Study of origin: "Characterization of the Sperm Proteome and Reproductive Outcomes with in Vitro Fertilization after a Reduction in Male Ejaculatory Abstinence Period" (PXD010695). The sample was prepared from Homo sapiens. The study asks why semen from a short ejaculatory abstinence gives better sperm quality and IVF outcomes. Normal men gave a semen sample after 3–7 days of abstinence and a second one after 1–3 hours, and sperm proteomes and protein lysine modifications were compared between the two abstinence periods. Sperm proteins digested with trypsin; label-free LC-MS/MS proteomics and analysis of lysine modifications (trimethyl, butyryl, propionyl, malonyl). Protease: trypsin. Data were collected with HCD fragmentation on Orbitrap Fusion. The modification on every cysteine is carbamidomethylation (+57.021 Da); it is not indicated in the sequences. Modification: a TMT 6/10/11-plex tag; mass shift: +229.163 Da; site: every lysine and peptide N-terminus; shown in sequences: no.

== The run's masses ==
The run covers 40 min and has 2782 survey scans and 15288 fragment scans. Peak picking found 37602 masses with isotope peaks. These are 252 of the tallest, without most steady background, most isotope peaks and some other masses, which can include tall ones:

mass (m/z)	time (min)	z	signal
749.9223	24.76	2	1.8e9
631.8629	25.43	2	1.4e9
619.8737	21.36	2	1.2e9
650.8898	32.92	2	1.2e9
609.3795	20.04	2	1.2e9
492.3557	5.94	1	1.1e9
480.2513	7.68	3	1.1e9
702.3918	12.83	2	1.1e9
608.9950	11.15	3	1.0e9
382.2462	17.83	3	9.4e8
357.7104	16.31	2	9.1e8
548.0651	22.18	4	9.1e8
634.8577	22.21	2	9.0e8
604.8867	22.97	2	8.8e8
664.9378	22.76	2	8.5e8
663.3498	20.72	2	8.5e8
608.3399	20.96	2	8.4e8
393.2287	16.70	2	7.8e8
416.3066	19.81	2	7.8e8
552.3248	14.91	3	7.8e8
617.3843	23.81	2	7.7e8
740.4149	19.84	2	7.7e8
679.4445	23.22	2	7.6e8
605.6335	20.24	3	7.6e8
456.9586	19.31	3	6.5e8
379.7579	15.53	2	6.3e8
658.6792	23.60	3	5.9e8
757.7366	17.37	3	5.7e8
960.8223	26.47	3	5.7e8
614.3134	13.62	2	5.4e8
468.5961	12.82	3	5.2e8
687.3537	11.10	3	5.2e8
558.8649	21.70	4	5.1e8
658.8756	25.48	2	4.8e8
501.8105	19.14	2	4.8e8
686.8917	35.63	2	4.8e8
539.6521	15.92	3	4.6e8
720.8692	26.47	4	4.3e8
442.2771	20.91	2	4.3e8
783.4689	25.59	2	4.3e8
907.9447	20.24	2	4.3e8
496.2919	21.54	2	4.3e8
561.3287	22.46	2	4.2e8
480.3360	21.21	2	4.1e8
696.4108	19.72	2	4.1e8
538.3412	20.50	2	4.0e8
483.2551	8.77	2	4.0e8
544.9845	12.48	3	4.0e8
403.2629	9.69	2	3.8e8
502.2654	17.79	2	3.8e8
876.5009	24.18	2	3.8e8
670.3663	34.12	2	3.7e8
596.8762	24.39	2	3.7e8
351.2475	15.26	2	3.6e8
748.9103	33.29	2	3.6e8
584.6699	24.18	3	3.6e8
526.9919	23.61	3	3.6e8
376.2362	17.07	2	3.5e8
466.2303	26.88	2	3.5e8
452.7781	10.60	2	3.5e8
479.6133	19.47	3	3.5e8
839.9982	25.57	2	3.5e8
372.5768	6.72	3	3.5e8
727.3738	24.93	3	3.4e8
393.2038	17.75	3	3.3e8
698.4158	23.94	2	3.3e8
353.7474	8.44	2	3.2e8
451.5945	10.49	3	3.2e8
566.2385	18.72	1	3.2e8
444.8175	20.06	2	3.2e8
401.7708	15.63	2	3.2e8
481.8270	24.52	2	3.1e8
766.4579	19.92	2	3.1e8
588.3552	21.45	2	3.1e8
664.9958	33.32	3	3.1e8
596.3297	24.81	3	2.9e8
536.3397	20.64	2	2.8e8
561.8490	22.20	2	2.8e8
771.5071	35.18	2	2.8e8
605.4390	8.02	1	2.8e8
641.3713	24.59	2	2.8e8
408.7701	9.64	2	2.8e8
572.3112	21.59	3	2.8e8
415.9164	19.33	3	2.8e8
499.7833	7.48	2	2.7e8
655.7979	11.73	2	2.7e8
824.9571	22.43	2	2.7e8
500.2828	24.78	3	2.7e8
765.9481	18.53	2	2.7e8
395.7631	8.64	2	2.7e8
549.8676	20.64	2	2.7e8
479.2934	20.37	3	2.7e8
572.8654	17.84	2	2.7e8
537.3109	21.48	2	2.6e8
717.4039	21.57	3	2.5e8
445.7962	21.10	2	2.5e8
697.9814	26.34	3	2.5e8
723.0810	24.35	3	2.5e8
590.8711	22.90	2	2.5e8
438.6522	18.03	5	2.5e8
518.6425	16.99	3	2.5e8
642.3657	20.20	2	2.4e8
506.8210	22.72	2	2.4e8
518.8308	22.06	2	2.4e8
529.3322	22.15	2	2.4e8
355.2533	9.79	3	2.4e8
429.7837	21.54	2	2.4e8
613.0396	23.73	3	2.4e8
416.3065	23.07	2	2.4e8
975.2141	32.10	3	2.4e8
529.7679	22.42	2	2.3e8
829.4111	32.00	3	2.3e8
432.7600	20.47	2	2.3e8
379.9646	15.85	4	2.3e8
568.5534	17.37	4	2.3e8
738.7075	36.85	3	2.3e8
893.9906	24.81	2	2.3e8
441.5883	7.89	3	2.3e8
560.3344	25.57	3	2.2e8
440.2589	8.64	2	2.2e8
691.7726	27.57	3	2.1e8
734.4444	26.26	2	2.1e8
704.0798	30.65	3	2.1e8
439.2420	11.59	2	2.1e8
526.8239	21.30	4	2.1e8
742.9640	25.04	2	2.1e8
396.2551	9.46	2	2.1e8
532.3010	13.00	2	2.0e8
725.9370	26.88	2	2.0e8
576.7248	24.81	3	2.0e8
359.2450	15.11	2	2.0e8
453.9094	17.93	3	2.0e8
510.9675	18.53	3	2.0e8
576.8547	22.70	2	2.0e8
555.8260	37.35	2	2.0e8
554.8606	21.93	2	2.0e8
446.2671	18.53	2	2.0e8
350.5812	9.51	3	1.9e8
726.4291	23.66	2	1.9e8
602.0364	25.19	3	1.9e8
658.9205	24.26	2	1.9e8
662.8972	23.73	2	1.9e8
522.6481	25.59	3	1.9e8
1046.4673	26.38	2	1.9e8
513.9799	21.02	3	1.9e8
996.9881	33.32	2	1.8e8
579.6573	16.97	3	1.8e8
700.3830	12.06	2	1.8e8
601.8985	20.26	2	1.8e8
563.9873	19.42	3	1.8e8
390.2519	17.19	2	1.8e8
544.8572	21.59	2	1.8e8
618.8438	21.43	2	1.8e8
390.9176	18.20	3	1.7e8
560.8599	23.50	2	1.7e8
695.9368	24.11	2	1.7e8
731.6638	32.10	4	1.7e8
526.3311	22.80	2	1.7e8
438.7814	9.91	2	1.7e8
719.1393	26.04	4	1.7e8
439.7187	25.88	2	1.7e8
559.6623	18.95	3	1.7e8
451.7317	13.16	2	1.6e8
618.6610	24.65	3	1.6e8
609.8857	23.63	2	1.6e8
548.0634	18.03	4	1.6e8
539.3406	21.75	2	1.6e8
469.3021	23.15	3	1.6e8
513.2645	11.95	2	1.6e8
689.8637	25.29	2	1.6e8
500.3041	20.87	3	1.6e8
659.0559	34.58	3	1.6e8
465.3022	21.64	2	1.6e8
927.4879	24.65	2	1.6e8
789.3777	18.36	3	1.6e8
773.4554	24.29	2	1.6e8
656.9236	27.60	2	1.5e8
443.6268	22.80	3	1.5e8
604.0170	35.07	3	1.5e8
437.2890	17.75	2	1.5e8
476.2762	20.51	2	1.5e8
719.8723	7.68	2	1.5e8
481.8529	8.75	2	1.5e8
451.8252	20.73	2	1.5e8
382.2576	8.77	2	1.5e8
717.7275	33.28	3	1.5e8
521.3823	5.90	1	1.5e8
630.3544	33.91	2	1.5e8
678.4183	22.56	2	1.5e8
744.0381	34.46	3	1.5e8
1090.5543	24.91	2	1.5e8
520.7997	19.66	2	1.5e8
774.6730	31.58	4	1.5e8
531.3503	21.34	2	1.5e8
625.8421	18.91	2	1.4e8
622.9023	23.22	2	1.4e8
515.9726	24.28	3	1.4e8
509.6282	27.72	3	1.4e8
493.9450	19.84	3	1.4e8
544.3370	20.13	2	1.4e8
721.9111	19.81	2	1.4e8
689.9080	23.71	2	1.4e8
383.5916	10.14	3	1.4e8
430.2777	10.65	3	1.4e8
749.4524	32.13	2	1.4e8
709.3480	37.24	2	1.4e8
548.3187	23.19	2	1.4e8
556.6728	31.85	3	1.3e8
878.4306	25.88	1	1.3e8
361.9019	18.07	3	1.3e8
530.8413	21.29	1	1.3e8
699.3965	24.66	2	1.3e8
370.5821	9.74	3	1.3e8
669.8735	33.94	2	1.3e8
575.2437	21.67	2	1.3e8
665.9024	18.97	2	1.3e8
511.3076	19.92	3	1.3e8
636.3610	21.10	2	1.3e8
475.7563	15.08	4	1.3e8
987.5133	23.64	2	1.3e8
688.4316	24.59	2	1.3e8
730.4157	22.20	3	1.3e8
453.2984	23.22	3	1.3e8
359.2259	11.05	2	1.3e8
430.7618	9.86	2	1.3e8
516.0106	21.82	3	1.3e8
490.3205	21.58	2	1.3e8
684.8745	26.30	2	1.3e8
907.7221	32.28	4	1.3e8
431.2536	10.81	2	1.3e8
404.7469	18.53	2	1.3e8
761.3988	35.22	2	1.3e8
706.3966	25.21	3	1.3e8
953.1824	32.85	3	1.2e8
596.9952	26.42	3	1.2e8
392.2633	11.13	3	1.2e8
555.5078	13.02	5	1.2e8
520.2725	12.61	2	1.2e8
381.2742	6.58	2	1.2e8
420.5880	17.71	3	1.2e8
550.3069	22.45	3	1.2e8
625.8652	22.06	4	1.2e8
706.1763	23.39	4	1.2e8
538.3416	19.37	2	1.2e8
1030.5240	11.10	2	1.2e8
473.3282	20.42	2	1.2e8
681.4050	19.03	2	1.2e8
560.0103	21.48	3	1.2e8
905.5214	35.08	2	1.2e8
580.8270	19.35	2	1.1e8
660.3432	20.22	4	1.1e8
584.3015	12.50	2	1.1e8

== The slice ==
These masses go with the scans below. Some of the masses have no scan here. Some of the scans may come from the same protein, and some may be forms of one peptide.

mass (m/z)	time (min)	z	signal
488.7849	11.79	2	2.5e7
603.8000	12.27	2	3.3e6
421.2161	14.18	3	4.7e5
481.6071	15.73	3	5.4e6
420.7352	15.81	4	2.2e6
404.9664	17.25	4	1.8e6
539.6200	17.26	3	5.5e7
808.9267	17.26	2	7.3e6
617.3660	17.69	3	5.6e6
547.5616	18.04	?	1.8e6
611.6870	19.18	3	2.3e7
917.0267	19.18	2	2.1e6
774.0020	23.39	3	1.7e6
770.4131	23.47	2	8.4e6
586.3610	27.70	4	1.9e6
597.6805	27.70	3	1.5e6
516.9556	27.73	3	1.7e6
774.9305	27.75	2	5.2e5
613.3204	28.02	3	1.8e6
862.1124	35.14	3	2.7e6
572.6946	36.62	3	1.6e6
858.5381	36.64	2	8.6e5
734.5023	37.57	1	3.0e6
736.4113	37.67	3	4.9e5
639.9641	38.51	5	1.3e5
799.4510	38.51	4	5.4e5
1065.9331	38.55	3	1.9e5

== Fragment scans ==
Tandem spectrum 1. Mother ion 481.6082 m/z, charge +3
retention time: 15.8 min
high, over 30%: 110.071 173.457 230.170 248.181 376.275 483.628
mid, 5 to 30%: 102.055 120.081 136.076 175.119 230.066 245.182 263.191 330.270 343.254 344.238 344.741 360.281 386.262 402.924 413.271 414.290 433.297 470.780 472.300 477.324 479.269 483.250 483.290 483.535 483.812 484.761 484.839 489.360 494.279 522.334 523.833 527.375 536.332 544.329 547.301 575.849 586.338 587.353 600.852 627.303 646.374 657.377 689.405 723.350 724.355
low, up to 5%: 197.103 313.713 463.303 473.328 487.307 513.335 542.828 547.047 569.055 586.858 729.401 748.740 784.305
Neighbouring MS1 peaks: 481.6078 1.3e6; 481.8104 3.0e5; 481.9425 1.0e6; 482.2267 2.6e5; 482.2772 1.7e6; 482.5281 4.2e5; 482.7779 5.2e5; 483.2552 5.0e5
Proposed sequence: no reliable match

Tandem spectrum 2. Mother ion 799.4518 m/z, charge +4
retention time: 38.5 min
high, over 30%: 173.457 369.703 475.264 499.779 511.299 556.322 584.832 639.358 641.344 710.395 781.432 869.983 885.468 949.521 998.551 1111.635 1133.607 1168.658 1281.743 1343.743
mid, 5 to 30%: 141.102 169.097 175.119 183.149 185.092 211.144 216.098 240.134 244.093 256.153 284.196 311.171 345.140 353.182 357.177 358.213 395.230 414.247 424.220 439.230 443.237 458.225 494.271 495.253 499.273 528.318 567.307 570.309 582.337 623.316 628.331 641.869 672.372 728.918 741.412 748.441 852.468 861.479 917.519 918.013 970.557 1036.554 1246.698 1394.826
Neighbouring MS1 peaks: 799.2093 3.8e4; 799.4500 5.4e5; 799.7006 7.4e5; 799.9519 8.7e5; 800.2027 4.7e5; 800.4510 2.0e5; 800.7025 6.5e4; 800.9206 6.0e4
Proposed sequence: GPDAAPFLLGLLTNELPLPSPAAAGAPPAAR
Probability correct: 0.99
Other candidates: none
Interpreted peaks: {"175.119": "y(1)", "414.247": "y(4)", "511.299": "y(5)", "256.153": "y(5)^2", "582.337": "y(6)", "639.358": "y(7)", "710.395": "y(8)", "781.432": "y(9)", "852.468": "y(10)", "949.521": "y(11)", "475.264": "y(11)^2", "1036.554": "y(12)", "1133.607": "y(13)", "567.307": "y(13)^2", "1246.698": "y(14)", "1343.743": "y(15)", "672.372": "y(15)^2", "728.918": "y(16)^2", "499.273": "b(3)", "570.309": "b(4)", "641.344": "b(5)", "885.468": "b(7)", "998.551": "b(8)", "1111.635": "b(9)", "1168.658": "b(10)", "1281.743": "b(11)", "1394.826": "b(12)", "494.271": "y(5)-NH3", "970.557": "a(8)", "141.102": "AP-CO internal", "169.097": "AP internal", "183.149": "LP-CO internal", "185.092": "PS internal", "211.144": "LP internal", "216.098": "TN internal", "240.134": "AAP internal", "244.093": "NE internal", "284.196": "LLG internal", "311.171": "PAAA internal", "345.140": "TNE internal", "353.182": "PSPA internal", "357.177": "NEL internal", "358.213": "PFL internal", "395.230": "PLPS internal", "424.220": "PSPAA internal", "439.230": "PAAAGA internal", "458.225": "LTNE internal", "495.253": "PSPAAA internal", "528.318": "PFLLG internal"}

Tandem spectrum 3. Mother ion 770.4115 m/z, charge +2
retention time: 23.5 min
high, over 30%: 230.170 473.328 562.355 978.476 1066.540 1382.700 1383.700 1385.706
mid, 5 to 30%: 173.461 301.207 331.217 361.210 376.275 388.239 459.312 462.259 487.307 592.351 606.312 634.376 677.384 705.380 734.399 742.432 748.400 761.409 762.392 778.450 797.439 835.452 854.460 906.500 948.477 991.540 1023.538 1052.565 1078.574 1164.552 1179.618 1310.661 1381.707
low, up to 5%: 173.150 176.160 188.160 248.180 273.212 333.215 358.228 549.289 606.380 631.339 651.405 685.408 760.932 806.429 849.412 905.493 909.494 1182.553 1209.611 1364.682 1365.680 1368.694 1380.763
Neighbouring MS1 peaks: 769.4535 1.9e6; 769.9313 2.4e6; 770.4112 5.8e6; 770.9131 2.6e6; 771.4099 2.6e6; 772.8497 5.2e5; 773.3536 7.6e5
Proposed sequence: MTSGVTGDWK
Probability correct: 0.90
Other candidates: none
Interpreted peaks: {"376.275": "y(1)", "562.355": "y(2)", "677.384": "y(3)", "734.399": "y(4)", "835.452": "y(5)", "991.540": "y(7)", "1078.574": "y(8)", "1179.618": "y(9)", "361.210": "b(1)", "462.259": "b(2)", "549.289": "b(3)", "606.312": "b(4)", "705.380": "b(5)", "806.429": "b(6)", "978.476": "b(8)", "1164.552": "b(9)", "333.215": "a(1)", "761.409": "precursor-H2O^2", "230.170": "intact tag"}
Another precursor seems to contribute: ASVFYGPDPK/2 at m/z 769.94, with b(2) 388.239, y(2) 473.328, b(3) 487.307, b(4) 634.376, y(4) 685.408, y(5) 742.432, b(5) 797.439, b(6) 854.460, y(6) 905.493, y(7) 1052.565, b(8) 1066.540

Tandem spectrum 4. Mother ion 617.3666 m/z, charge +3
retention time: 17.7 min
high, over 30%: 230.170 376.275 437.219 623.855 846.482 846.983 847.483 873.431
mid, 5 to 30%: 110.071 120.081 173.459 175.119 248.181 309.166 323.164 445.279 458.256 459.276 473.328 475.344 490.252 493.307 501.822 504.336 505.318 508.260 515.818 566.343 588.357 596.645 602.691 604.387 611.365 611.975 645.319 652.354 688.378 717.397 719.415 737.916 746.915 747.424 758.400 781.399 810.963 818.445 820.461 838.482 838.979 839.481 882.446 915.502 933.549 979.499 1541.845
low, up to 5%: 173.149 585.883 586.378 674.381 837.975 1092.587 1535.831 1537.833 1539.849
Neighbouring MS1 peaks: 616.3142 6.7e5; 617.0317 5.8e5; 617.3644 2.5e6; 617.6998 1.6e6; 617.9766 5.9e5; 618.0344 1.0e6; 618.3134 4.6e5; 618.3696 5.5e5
Proposed sequence: GGKSEITDEVK
Probability correct: 0.99
Other candidates: none
Interpreted peaks: {"376.275": "y(1)", "475.344": "y(2)", "604.387": "y(3)", "719.415": "y(4)", "820.461": "y(5)", "933.549": "y(6)", "459.276": "b(5)^2", "515.818": "b(6)^2", "566.343": "b(7)^2", "623.855": "b(8)^2", "688.378": "b(9)^2", "737.916": "b(10)^2", "586.378": "y(3)-H2O", "611.365": "precursor-H2O^3", "230.170": "intact tag"}

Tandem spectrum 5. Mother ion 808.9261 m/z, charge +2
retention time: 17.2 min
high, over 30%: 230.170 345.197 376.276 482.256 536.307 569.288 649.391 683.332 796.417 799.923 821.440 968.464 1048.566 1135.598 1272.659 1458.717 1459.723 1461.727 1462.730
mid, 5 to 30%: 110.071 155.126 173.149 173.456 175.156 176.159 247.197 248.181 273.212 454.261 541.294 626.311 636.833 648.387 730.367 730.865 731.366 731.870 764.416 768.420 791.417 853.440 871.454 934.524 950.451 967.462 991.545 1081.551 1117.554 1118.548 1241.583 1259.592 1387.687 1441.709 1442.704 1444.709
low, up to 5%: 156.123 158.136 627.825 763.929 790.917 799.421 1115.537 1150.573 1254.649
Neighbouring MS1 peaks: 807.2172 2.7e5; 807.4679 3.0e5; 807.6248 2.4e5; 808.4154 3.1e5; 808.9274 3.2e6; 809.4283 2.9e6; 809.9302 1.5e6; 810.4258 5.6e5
Proposed sequence: DHSGGIGDICK
Probability correct: 0.99
Other candidates: none
Interpreted peaks: {"376.276": "y(1)", "536.307": "y(2)", "649.391": "y(3)", "764.416": "y(4)", "821.440": "y(5)", "934.524": "y(6)", "991.545": "y(7)", "1048.566": "y(8)", "1135.598": "y(9)", "1272.659": "y(10)", "636.833": "y(10)^2", "345.197": "b(1)", "482.256": "b(2)", "569.288": "b(3)", "626.311": "b(4)", "683.332": "b(5)", "796.417": "b(6)", "853.440": "b(7)", "968.464": "b(8)", "1081.551": "b(9)", "1241.583": "b(10)", "1254.649": "y(10)-H2O", "627.825": "y(10)-H2O^2", "950.451": "b(8)-H2O", "454.261": "a(2)", "541.294": "a(3)", "768.420": "a(6)", "799.923": "precursor-H2O^2", "110.071": "imm H", "230.170": "intact tag"}

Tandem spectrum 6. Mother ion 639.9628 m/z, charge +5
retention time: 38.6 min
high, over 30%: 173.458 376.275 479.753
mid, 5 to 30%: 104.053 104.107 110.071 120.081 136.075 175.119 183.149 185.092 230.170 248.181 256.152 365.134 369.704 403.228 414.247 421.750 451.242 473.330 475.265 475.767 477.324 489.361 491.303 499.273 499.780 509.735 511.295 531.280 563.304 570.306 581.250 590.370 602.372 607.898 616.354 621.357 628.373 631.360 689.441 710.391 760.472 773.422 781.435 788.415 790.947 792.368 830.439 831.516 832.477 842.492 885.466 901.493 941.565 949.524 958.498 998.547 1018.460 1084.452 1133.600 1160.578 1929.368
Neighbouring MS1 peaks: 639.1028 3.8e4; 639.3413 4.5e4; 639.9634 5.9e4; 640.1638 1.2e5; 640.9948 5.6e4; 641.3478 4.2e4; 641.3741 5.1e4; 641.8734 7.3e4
Proposed sequence: GPDAAPFLLGLLTNELPLPSPAAAGAPPAAR at M+1
Probability correct: 0.85
Other candidates: none
Interpreted peaks: {"175.119": "y(1)", "414.247": "y(4)", "511.295": "y(5)", "256.152": "y(5)^2", "710.391": "y(8)", "781.435": "y(9)", "949.524": "y(11)", "475.265": "y(11)^2", "1133.600": "y(13)", "499.273": "b(3)", "570.306": "b(4)", "885.466": "b(7)", "998.547": "b(8)", "120.081": "imm F", "230.170": "intact tag", "475.767": "y(11)^2 iso1"}

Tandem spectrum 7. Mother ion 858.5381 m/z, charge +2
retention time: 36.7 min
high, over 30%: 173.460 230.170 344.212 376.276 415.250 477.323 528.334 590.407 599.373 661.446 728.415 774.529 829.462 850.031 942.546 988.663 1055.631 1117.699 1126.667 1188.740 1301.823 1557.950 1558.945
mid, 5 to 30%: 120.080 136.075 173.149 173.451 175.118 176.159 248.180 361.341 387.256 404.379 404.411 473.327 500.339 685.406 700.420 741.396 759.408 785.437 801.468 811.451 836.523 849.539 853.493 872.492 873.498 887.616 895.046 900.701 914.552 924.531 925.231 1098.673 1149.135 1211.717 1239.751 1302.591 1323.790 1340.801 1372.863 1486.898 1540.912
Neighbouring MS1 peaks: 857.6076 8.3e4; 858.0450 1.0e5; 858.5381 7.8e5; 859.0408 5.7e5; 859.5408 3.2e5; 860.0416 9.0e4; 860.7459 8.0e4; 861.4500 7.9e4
Proposed sequence: NAIAETIIALTK
Probability correct: 0.99
Other candidates: none
Interpreted peaks: {"376.276": "y(1)", "477.323": "y(2)", "590.407": "y(3)", "661.446": "y(4)", "774.529": "y(5)", "887.616": "y(6)", "988.663": "y(7)", "1117.699": "y(8)", "1188.740": "y(9)", "1301.823": "y(10)", "1372.863": "y(11)", "344.212": "b(1)", "415.250": "b(2)", "528.334": "b(3)", "599.373": "b(4)", "728.415": "b(5)", "829.462": "b(6)", "942.546": "b(7)", "1055.631": "b(8)", "1126.667": "b(9)", "1239.751": "b(10)", "1340.801": "b(11)", "811.451": "b(6)-H2O", "924.531": "b(7)-H2O", "387.256": "a(2)", "500.339": "a(3)", "700.420": "a(5)", "801.468": "a(6)", "914.552": "a(7)", "1098.673": "a(9)", "849.539": "precursor-H2O^2", "850.031": "precursor-NH3^2", "230.170": "intact tag"}

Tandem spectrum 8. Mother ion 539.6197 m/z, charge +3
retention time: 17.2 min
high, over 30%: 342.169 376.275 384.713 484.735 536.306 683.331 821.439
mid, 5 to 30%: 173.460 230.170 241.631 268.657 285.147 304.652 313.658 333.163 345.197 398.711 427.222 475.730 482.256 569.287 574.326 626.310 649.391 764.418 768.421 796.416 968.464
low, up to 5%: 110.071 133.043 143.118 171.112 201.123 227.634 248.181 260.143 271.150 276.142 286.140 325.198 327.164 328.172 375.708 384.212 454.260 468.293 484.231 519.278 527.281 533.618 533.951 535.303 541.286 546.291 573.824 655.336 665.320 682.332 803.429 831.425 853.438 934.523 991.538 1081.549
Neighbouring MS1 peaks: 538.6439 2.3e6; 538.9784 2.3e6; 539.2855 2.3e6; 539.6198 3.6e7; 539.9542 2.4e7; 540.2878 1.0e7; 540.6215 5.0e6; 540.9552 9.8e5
Same neutral mass as scan 5, in a different charge state and at about the same time. Recurring here: that scan's b(9), y(1), y(2), y(3), y(4), y(5), y(6) and y(7).
Proposed sequence: DHSGGIGDICK
Probability correct: 0.99
Other candidates: none
Interpreted peaks: {"376.275": "y(1)", "536.306": "y(2)", "268.657": "y(2)^2", "649.391": "y(3)", "325.198": "y(3)^2", "764.418": "y(4)", "821.439": "y(5)", "934.523": "y(6)", "991.538": "y(7)", "345.197": "b(1)", "482.256": "b(2)", "241.631": "b(2)^2", "569.287": "b(3)", "285.147": "b(3)^2", "626.310": "b(4)", "313.658": "b(4)^2", "683.331": "b(5)", "342.169": "b(5)^2", "796.416": "b(6)", "398.711": "b(6)^2", "853.438": "b(7)", "427.222": "b(7)^2", "968.464": "b(8)", "484.735": "b(8)^2", "1081.549": "b(9)", "519.278": "y(2)-NH3", "260.143": "y(2)-NH3^2", "803.429": "y(5)-H2O", "276.142": "b(3)-H2O^2", "304.652": "b(4)-H2O^2", "665.320": "b(5)-H2O", "333.163": "b(5)-H2O^2", "475.730": "b(8)-H2O^2", "454.260": "a(2)", "655.336": "a(5)", "768.421": "a(6)", "533.618": "precursor-H2O^3", "143.118": "GI-CO internal", "171.112": "GI internal", "286.140": "IGD internal", "110.071": "imm H", "133.043": "imm C(cam)", "230.170": "intact tag", "533.951": "precursor-H2O^3 iso1"}

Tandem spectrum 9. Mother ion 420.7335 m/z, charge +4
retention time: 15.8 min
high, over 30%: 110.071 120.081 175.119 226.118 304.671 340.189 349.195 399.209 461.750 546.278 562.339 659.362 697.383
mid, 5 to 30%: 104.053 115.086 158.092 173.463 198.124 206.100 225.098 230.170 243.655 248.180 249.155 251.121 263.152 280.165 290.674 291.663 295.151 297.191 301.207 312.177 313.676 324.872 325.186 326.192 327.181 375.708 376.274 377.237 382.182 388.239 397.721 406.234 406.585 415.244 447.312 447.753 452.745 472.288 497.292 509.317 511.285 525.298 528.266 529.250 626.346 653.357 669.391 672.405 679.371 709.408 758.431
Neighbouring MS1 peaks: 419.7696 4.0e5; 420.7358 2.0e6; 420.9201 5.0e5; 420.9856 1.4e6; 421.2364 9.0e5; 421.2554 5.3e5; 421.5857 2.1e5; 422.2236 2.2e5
Proposed sequence: ASHTAPQVLFSHR
Probability correct: 0.99
Other candidates: none
Interpreted peaks: {"175.119": "y(1)", "312.177": "y(2)", "399.209": "y(3)", "546.278": "y(4)", "659.362": "y(5)", "758.431": "y(6)", "301.207": "b(1)", "388.239": "b(2)", "525.298": "b(3)", "263.152": "b(3)^2", "626.346": "b(4)", "313.676": "b(4)^2", "697.383": "b(5)", "349.195": "b(5)^2", "397.721": "b(6)^2", "461.750": "b(7)^2", "511.285": "b(8)^2", "158.092": "y(1)-NH3", "295.151": "y(2)-NH3", "382.182": "y(3)-NH3", "528.266": "y(4)-H2O", "529.250": "y(4)-NH3", "304.671": "b(4)-H2O^2", "679.371": "b(5)-H2O", "340.189": "b(5)-H2O^2", "452.745": "b(7)-H2O^2", "669.391": "a(5)", "198.124": "PQ-CO internal", "225.098": "SH internal", "226.118": "PQ internal", "325.186": "PQV internal", "110.071": "imm H", "120.081": "imm F", "230.170": "intact tag"}

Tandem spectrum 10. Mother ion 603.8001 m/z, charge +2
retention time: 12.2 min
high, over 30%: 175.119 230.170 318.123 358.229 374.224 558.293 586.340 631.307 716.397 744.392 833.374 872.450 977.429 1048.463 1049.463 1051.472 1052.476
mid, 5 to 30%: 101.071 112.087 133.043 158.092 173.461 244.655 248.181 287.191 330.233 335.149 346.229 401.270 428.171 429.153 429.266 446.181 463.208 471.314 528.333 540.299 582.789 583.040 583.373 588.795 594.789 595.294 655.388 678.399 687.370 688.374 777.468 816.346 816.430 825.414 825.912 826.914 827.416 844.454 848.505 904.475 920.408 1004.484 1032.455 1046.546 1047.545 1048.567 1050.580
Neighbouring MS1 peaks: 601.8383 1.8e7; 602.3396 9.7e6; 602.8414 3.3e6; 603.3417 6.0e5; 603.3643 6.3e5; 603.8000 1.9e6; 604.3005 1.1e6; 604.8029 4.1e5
Proposed sequence: GSPCIQCR
Probability correct: 0.99
Other candidates: none
Interpreted peaks: {"175.119": "y(1)", "335.149": "y(2)", "463.208": "y(3)", "833.374": "y(6)", "920.408": "y(7)", "287.191": "b(1)", "374.224": "b(2)", "631.307": "b(4)", "744.392": "b(5)", "872.450": "b(6)", "158.092": "y(1)-NH3", "318.123": "y(2)-NH3", "446.181": "y(3)-NH3", "816.346": "y(6)-NH3", "346.229": "a(2)", "716.397": "a(5)", "844.454": "a(6)", "594.789": "precursor-H2O^2", "101.071": "imm Q", "112.087": "imm R-NH3", "133.043": "imm C(cam)", "230.170": "intact tag"}

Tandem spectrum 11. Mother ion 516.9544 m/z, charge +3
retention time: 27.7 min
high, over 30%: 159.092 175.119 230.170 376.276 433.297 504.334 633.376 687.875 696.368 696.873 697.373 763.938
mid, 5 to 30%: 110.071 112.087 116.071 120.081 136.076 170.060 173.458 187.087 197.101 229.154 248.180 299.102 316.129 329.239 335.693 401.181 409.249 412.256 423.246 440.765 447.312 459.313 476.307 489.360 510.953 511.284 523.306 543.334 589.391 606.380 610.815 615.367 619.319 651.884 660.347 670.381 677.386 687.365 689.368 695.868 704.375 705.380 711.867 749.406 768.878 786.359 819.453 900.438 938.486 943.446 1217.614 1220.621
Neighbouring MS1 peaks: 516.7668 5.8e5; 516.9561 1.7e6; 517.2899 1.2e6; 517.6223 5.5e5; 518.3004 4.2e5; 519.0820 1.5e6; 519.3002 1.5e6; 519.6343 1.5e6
Proposed sequence: VFIPHGLIMDR and a sodium ion in place of a proton (+21.982 Da), position not fixed by the fragments
Probability correct: 0.90
Other candidates: none
Interpreted peaks: {"175.119": "y(1)", "1220.621": "y(10)", "610.815": "y(10)^2", "329.239": "b(1)", "476.307": "b(2)", "589.391": "b(3)", "412.256": "b(5)^2", "440.765": "b(6)^2", "687.875": "b(10)^2", "943.446": "y(8)-NH3", "510.953": "precursor-H2O^3", "511.284": "precursor-NH3^3", "110.071": "imm H", "112.087": "imm R-NH3", "120.081": "imm F", "230.170": "intact tag"}

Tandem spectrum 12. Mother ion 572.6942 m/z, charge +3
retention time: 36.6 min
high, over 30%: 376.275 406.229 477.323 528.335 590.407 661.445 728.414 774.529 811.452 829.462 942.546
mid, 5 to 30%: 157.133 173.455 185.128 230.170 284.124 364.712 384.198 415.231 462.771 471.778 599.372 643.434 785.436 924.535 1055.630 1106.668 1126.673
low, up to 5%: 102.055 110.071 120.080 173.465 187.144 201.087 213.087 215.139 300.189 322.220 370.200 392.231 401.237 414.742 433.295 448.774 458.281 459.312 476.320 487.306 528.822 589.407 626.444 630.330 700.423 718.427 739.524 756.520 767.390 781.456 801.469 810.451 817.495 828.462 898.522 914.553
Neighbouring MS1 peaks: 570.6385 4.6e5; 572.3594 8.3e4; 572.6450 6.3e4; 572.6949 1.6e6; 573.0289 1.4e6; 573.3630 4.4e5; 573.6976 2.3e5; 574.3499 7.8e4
Same neutral mass as scan 7, in a different charge state and at about the same time. Recurring here: scan 7's b(7), b(8), b(9), y(1), y(2), y(3), y(4) and y(5).
Proposed sequence: NAIAETIIALTK
Probability correct: 0.99
Other candidates: none
Interpreted peaks: {"376.275": "y(1)", "477.323": "y(2)", "590.407": "y(3)", "661.445": "y(4)", "774.529": "y(5)", "528.335": "b(3)", "599.372": "b(4)", "728.414": "b(5)", "829.462": "b(6)", "942.546": "b(7)", "1055.630": "b(8)", "1126.673": "b(9)", "459.312": "y(2)-H2O", "643.434": "y(4)-H2O", "322.220": "y(4)-H2O^2", "756.520": "y(5)-H2O", "811.452": "b(6)-H2O", "924.535": "b(7)-H2O", "700.423": "a(5)", "801.469": "a(6)", "914.553": "a(7)", "157.133": "AI-CO internal", "185.128": "AI internal", "187.144": "TI-CO internal", "201.087": "AE internal", "215.139": "TI internal", "102.055": "imm E", "230.170": "intact tag"}
Another precursor seems to contribute: DIDGHMVNLDK/3 at m/z 572.31, with b(2) 458.281, b(4) 630.330, y(4) 718.427, b(5) 767.390, y(5) 817.495

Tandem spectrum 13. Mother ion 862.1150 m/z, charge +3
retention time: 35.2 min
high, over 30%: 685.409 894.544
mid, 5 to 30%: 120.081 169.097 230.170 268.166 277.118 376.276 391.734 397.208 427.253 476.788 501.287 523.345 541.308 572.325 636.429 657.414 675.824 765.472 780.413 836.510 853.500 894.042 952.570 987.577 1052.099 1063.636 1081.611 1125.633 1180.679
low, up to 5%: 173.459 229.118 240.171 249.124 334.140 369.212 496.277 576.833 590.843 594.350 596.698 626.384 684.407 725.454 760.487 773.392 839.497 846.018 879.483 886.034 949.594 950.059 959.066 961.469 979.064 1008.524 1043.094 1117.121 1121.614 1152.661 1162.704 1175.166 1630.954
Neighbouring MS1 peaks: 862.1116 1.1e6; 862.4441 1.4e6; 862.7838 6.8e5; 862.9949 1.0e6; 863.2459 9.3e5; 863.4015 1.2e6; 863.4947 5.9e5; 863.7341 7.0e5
Proposed sequence: ELGEDSTFGNALIEVGESMK
Probability correct: 0.90
Other candidates: none
Interpreted peaks: {"376.276": "y(1)", "594.350": "y(3)", "780.413": "y(5)", "879.483": "y(6)", "1008.524": "y(7)", "1121.614": "y(8)", "773.392": "b(5)", "961.469": "b(7)", "120.081": "imm F", "230.170": "intact tag"}

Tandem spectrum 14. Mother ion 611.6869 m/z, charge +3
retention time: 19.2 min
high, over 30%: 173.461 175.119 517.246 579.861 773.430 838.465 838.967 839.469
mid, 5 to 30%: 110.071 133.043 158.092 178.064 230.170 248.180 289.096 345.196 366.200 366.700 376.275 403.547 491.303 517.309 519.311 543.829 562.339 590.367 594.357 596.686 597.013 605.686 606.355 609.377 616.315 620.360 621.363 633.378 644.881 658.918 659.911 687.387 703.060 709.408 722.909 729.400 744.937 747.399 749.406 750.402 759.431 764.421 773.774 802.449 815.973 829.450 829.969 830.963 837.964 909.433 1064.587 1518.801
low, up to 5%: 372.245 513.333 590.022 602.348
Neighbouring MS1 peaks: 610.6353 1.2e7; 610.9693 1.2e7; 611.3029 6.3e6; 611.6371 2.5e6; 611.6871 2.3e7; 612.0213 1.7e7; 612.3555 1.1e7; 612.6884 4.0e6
Proposed sequence: DGDVIKTEGATLR
Probability correct: 0.99
Other candidates: none
Interpreted peaks: {"175.119": "y(1)", "517.309": "y(5)", "747.399": "y(7)", "609.377": "y(9)^2", "744.937": "y(12)^2", "345.196": "b(1)", "517.246": "b(3)", "616.315": "b(4)", "729.400": "b(5)", "543.829": "b(6)^2", "594.357": "b(7)^2", "687.387": "b(9)^2", "722.909": "b(10)^2", "773.430": "b(11)^2", "829.969": "b(12)^2", "158.092": "y(1)-NH3", "764.421": "b(11)-H2O^2", "605.686": "precursor-H2O^3", "230.170": "intact tag"}

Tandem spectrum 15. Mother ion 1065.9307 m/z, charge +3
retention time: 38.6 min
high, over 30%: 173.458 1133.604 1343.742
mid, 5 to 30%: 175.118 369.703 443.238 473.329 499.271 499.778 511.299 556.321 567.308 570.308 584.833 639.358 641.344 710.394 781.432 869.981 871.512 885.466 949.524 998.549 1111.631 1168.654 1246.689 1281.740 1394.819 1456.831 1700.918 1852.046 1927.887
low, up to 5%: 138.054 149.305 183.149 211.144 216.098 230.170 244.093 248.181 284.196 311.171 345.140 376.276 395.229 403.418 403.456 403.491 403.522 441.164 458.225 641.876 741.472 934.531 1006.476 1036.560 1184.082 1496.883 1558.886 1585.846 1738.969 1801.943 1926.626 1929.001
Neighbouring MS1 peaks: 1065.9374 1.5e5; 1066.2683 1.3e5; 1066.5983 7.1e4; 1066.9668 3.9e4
Proposed sequence: GPDAAPFLLGLLTNELPLPSPAAAGAPPAAR at M+1
Probability correct: 0.99
Other candidates: none
Interpreted peaks: {"175.118": "y(1)", "511.299": "y(5)", "639.358": "y(7)", "710.394": "y(8)", "781.432": "y(9)", "949.524": "y(11)", "1036.560": "y(12)", "1133.604": "y(13)", "567.308": "y(13)^2", "1246.689": "y(14)", "1343.742": "y(15)", "1456.831": "y(16)", "499.271": "b(3)", "570.308": "b(4)", "641.344": "b(5)", "885.466": "b(7)", "998.549": "b(8)", "1111.631": "b(9)", "1168.654": "b(10)", "1281.740": "b(11)", "1394.819": "b(12)", "1738.969": "b(15)", "1852.046": "b(16)", "183.149": "LP-CO internal", "211.144": "LP internal", "216.098": "TN internal", "244.093": "NE internal", "284.196": "LLG internal", "311.171": "PAAA internal", "345.140": "TNE internal", "395.229": "PLPS internal", "458.225": "LTNE internal", "230.170": "intact tag"}

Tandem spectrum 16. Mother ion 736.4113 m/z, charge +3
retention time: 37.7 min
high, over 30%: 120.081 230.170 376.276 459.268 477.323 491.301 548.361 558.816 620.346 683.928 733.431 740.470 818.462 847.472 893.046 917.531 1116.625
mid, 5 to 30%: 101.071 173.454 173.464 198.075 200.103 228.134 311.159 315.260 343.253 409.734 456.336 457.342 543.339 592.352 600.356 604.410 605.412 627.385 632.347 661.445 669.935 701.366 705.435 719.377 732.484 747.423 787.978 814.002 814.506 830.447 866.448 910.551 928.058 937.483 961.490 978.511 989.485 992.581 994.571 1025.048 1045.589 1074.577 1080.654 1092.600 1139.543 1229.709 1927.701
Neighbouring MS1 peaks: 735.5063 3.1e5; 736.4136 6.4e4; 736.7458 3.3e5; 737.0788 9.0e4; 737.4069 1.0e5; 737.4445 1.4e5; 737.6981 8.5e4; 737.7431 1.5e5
Proposed sequence: LQEFAVQALMNLEDK
Probability correct: 0.99
Other candidates: none
Interpreted peaks: {"376.276": "y(1)", "491.301": "y(2)", "620.346": "y(3)", "733.431": "y(4)", "847.472": "y(5)", "978.511": "y(6)", "343.253": "b(1)", "600.356": "b(3)", "747.423": "b(4)", "818.462": "b(5)", "917.531": "b(6)", "1045.589": "b(7)", "1116.625": "b(8)", "1229.709": "b(9)", "830.447": "y(5)-NH3", "961.490": "y(6)-NH3", "1074.577": "y(7)-NH3", "315.260": "a(1)", "200.103": "QA internal", "228.134": "VQ internal", "101.071": "imm Q", "120.081": "imm F", "230.170": "intact tag"}

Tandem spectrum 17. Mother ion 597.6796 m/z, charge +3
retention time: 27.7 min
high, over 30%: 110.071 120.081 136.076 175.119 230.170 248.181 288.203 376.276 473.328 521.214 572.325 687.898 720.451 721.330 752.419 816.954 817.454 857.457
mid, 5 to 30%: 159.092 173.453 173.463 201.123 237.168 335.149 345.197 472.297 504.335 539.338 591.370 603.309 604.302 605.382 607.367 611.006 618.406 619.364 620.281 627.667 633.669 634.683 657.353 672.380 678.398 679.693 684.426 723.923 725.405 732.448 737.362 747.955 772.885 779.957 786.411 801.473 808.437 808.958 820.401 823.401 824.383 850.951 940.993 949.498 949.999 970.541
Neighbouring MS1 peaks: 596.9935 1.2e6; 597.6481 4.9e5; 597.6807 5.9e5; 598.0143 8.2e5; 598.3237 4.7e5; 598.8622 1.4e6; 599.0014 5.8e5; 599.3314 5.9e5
Proposed sequence: DSLKETIEELR
Probability correct: 0.50
Other candidates: none
Interpreted peaks: {"175.119": "y(1)", "288.203": "y(2)", "723.923": "y(10)^2", "345.197": "b(1)", "687.898": "b(8)^2", "752.419": "b(9)^2", "808.958": "b(10)^2", "230.170": "intact tag"}

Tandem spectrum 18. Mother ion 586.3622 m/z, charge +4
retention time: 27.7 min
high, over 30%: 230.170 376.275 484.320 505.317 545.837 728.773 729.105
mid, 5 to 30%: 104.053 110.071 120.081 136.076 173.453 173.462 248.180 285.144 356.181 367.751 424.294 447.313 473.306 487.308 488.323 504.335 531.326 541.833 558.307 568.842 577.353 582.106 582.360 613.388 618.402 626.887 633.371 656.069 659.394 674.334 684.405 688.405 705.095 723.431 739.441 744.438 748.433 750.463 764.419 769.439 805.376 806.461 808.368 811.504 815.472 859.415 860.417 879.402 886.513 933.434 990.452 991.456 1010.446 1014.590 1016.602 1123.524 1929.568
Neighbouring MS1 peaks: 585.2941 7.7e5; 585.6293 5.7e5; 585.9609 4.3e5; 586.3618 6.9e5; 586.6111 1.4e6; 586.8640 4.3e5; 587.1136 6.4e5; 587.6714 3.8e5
Proposed sequence: FKLQDVADSFKK
Probability correct: 0.99
Other candidates: none
Interpreted peaks: {"376.275": "y(1)", "484.320": "y(4)^2", "541.833": "y(5)^2", "577.353": "y(6)^2", "626.887": "y(7)^2", "684.405": "y(8)^2", "748.433": "y(9)^2", "656.069": "y(11)^3", "367.751": "b(2)^2", "424.294": "b(3)^2", "488.323": "b(4)^2", "545.837": "b(5)^2", "688.405": "b(8)^2", "568.842": "y(6)-NH3^2", "582.106": "precursor-NH3^4", "120.081": "imm F", "230.170": "intact tag", "582.360": "precursor-NH3^4 iso1"}
Another precursor seems to contribute: NVDWDMMEQK/3 at m/z 585.29, with y(2) 504.335, b(3) 558.307, y(4) 764.419, b(5) 859.415, b(6) 990.452

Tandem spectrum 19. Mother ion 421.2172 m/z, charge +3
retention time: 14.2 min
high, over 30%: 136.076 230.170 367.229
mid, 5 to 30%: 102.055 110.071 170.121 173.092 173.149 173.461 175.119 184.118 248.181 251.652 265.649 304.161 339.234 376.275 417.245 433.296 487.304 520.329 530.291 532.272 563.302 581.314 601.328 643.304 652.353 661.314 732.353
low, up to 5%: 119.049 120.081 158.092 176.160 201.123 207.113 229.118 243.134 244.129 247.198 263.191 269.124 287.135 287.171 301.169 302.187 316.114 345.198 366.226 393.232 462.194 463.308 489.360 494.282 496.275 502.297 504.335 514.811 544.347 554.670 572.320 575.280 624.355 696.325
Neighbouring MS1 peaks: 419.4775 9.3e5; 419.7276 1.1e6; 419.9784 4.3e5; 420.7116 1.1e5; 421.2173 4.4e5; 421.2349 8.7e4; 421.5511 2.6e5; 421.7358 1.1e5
Proposed sequence: HYAEDLER
Probability correct: 0.99
Other candidates: none
Interpreted peaks: {"175.119": "y(1)", "304.161": "y(2)", "417.245": "y(3)", "532.272": "y(4)", "661.314": "y(5)", "732.353": "y(6)", "367.229": "b(1)", "184.118": "b(1)^2", "530.291": "b(2)", "265.649": "b(2)^2", "601.328": "b(3)", "301.169": "b(3)^2", "158.092": "y(1)-NH3", "287.135": "y(2)-NH3", "643.304": "y(5)-H2O", "339.234": "a(1)", "502.297": "a(2)", "201.123": "DL-CO internal", "229.118": "DL internal", "243.134": "LE internal", "316.114": "AED internal", "102.055": "imm E", "110.071": "imm H", "136.076": "imm Y", "230.170": "intact tag"}

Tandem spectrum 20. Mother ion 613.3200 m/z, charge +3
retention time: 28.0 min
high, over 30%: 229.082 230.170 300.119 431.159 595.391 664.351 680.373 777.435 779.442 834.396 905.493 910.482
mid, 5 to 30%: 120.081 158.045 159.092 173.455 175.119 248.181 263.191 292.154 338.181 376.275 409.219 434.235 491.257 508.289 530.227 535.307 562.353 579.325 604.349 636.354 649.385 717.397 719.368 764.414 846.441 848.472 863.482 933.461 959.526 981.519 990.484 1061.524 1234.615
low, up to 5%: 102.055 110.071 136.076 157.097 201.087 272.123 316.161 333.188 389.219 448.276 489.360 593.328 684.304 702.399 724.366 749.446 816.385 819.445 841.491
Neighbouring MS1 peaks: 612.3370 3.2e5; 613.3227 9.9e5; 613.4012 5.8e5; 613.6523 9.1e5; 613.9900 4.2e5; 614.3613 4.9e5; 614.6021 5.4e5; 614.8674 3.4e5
Proposed sequence: FASEIAGVDDLGTTGR
Probability correct: 0.99
Other candidates: none
Interpreted peaks: {"175.119": "y(1)", "333.188": "y(3)", "434.235": "y(4)", "491.257": "y(5)", "719.368": "y(7)", "834.396": "y(8)", "933.461": "y(9)", "990.484": "y(10)", "1061.524": "y(11)", "448.276": "b(2)", "535.307": "b(3)", "664.351": "b(4)", "777.435": "b(5)", "848.472": "b(6)", "905.493": "b(7)", "1234.615": "b(10)", "316.161": "y(3)-NH3", "816.385": "y(8)-H2O", "636.354": "a(4)", "272.123": "GVD internal", "102.055": "imm E", "120.081": "imm F", "230.170": "intact tag"}

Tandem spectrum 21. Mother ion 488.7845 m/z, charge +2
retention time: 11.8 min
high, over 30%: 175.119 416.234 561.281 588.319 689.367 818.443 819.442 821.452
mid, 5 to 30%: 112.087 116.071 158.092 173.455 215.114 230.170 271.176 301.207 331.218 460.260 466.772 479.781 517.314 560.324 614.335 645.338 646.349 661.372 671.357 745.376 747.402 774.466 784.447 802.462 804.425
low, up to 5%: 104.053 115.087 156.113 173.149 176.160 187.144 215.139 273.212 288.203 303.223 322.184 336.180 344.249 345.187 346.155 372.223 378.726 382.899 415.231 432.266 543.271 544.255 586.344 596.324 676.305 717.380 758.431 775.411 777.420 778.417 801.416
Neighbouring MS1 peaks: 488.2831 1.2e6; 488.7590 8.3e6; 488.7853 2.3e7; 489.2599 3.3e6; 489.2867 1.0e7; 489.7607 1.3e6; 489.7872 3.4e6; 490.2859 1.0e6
Proposed sequence: TEGATLR
Probability correct: 0.60
Other candidates: none
Interpreted peaks: {"175.119": "y(1)", "288.203": "y(2)", "517.314": "y(5)", "646.349": "y(6)", "331.218": "b(1)", "460.260": "b(2)", "588.319": "b(4)", "689.367": "b(5)", "158.092": "y(1)-NH3", "271.176": "y(2)-NH3", "372.223": "y(3)-NH3", "671.357": "b(5)-H2O", "784.447": "b(6)-H2O", "303.223": "a(1)", "432.266": "a(2)", "560.324": "a(4)", "661.372": "a(5)", "479.781": "precursor-H2O^2", "112.087": "imm R-NH3", "230.170": "intact tag"}
Another precursor seems to contribute: ADPTMGR/2 at m/z 488.76, with b(2) 416.234, y(5) 561.281, b(4) 614.335, y(6) 676.305, b(5) 745.376

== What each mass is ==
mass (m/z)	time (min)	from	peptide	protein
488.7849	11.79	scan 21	TEGATLR (uncertain)	LACTB2, if the peptide is right
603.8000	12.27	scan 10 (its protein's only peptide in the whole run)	GSPCIQCR	C3orf20 (rests on one peptide)
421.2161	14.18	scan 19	HYAEDLER	HPRT1
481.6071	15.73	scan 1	not assigned	-
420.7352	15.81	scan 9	ASHTAPQVLFSHR	ARPC2
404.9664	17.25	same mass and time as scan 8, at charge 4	DHSGGIGDICK	LACTB2
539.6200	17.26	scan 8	DHSGGIGDICK	LACTB2
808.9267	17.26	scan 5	DHSGGIGDICK	LACTB2
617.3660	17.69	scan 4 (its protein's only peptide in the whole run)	GGKSEITDEVK	CFAP206 (rests on one peptide)
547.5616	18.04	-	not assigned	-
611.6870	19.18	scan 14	DGDVIKTEGATLR	LACTB2
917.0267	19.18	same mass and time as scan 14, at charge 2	DGDVIKTEGATLR	LACTB2
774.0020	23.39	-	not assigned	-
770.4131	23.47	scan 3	MTSGVTGDWK	NDUFS1
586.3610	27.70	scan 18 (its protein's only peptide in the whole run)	FKLQDVADSFKK	RANBP2 (or a close relative) (rests on one peptide)
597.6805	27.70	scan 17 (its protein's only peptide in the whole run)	DSLKETIEELR (uncertain)	HOOK3, if the peptide is right (rests on one peptide)
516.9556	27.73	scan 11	VFIPHGLIMDR, carrying a sodium ion in place of a proton (+21.982 Da) at an undetermined site	HPRT1
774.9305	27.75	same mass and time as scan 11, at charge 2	VFIPHGLIMDR with a sodium ion in place of a proton (+21.982 Da); the site is not settled	HPRT1
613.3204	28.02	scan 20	FASEIAGVDDLGTTGR	NDUFS1
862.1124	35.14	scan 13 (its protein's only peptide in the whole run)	ELGEDSTFGNALIEVGESMK	SH3GL3 (rests on one peptide)
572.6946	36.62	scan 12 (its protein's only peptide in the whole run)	NAIAETIIALTK	MYCBP2 (rests on one peptide)
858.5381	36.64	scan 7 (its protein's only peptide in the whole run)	NAIAETIIALTK	MYCBP2 (rests on one peptide)
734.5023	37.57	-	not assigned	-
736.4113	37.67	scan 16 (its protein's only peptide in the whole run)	LQEFAVQALMNLEDK	CATSPER2 (rests on one peptide)
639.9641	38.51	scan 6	GPDAAPFLLGLLTNELPLPSPAAAGAPPAAR at M+1	IBA57
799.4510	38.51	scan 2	GPDAAPFLLGLLTNELPLPSPAAAGAPPAAR	IBA57
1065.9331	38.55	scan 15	GPDAAPFLLGLLTNELPLPSPAAAGAPPAAR at M+1	IBA57

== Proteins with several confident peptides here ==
- Scans 3 and 20: 2 peptides of NADH-ubiquinone oxidoreductase 75 kDa subunit, mitochondrial (NDUFS1, P28331). These scans cover residues 185-200 and 502-511 of its 727 residues.
- Scans 5, 8 and 14: 2 peptides of Endoribonuclease LACTB2 (LACTB2, Q53H82). These scans cover residues 81-91 and 126-138 of its 288 residues. Scan 21 may belong here too.
- Scans 11 and 19: 2 peptides of Hypoxanthine-guanine phosphoribosyltransferase (HPRT1, P00492). These scans cover residues 27-45 of its 218 residues.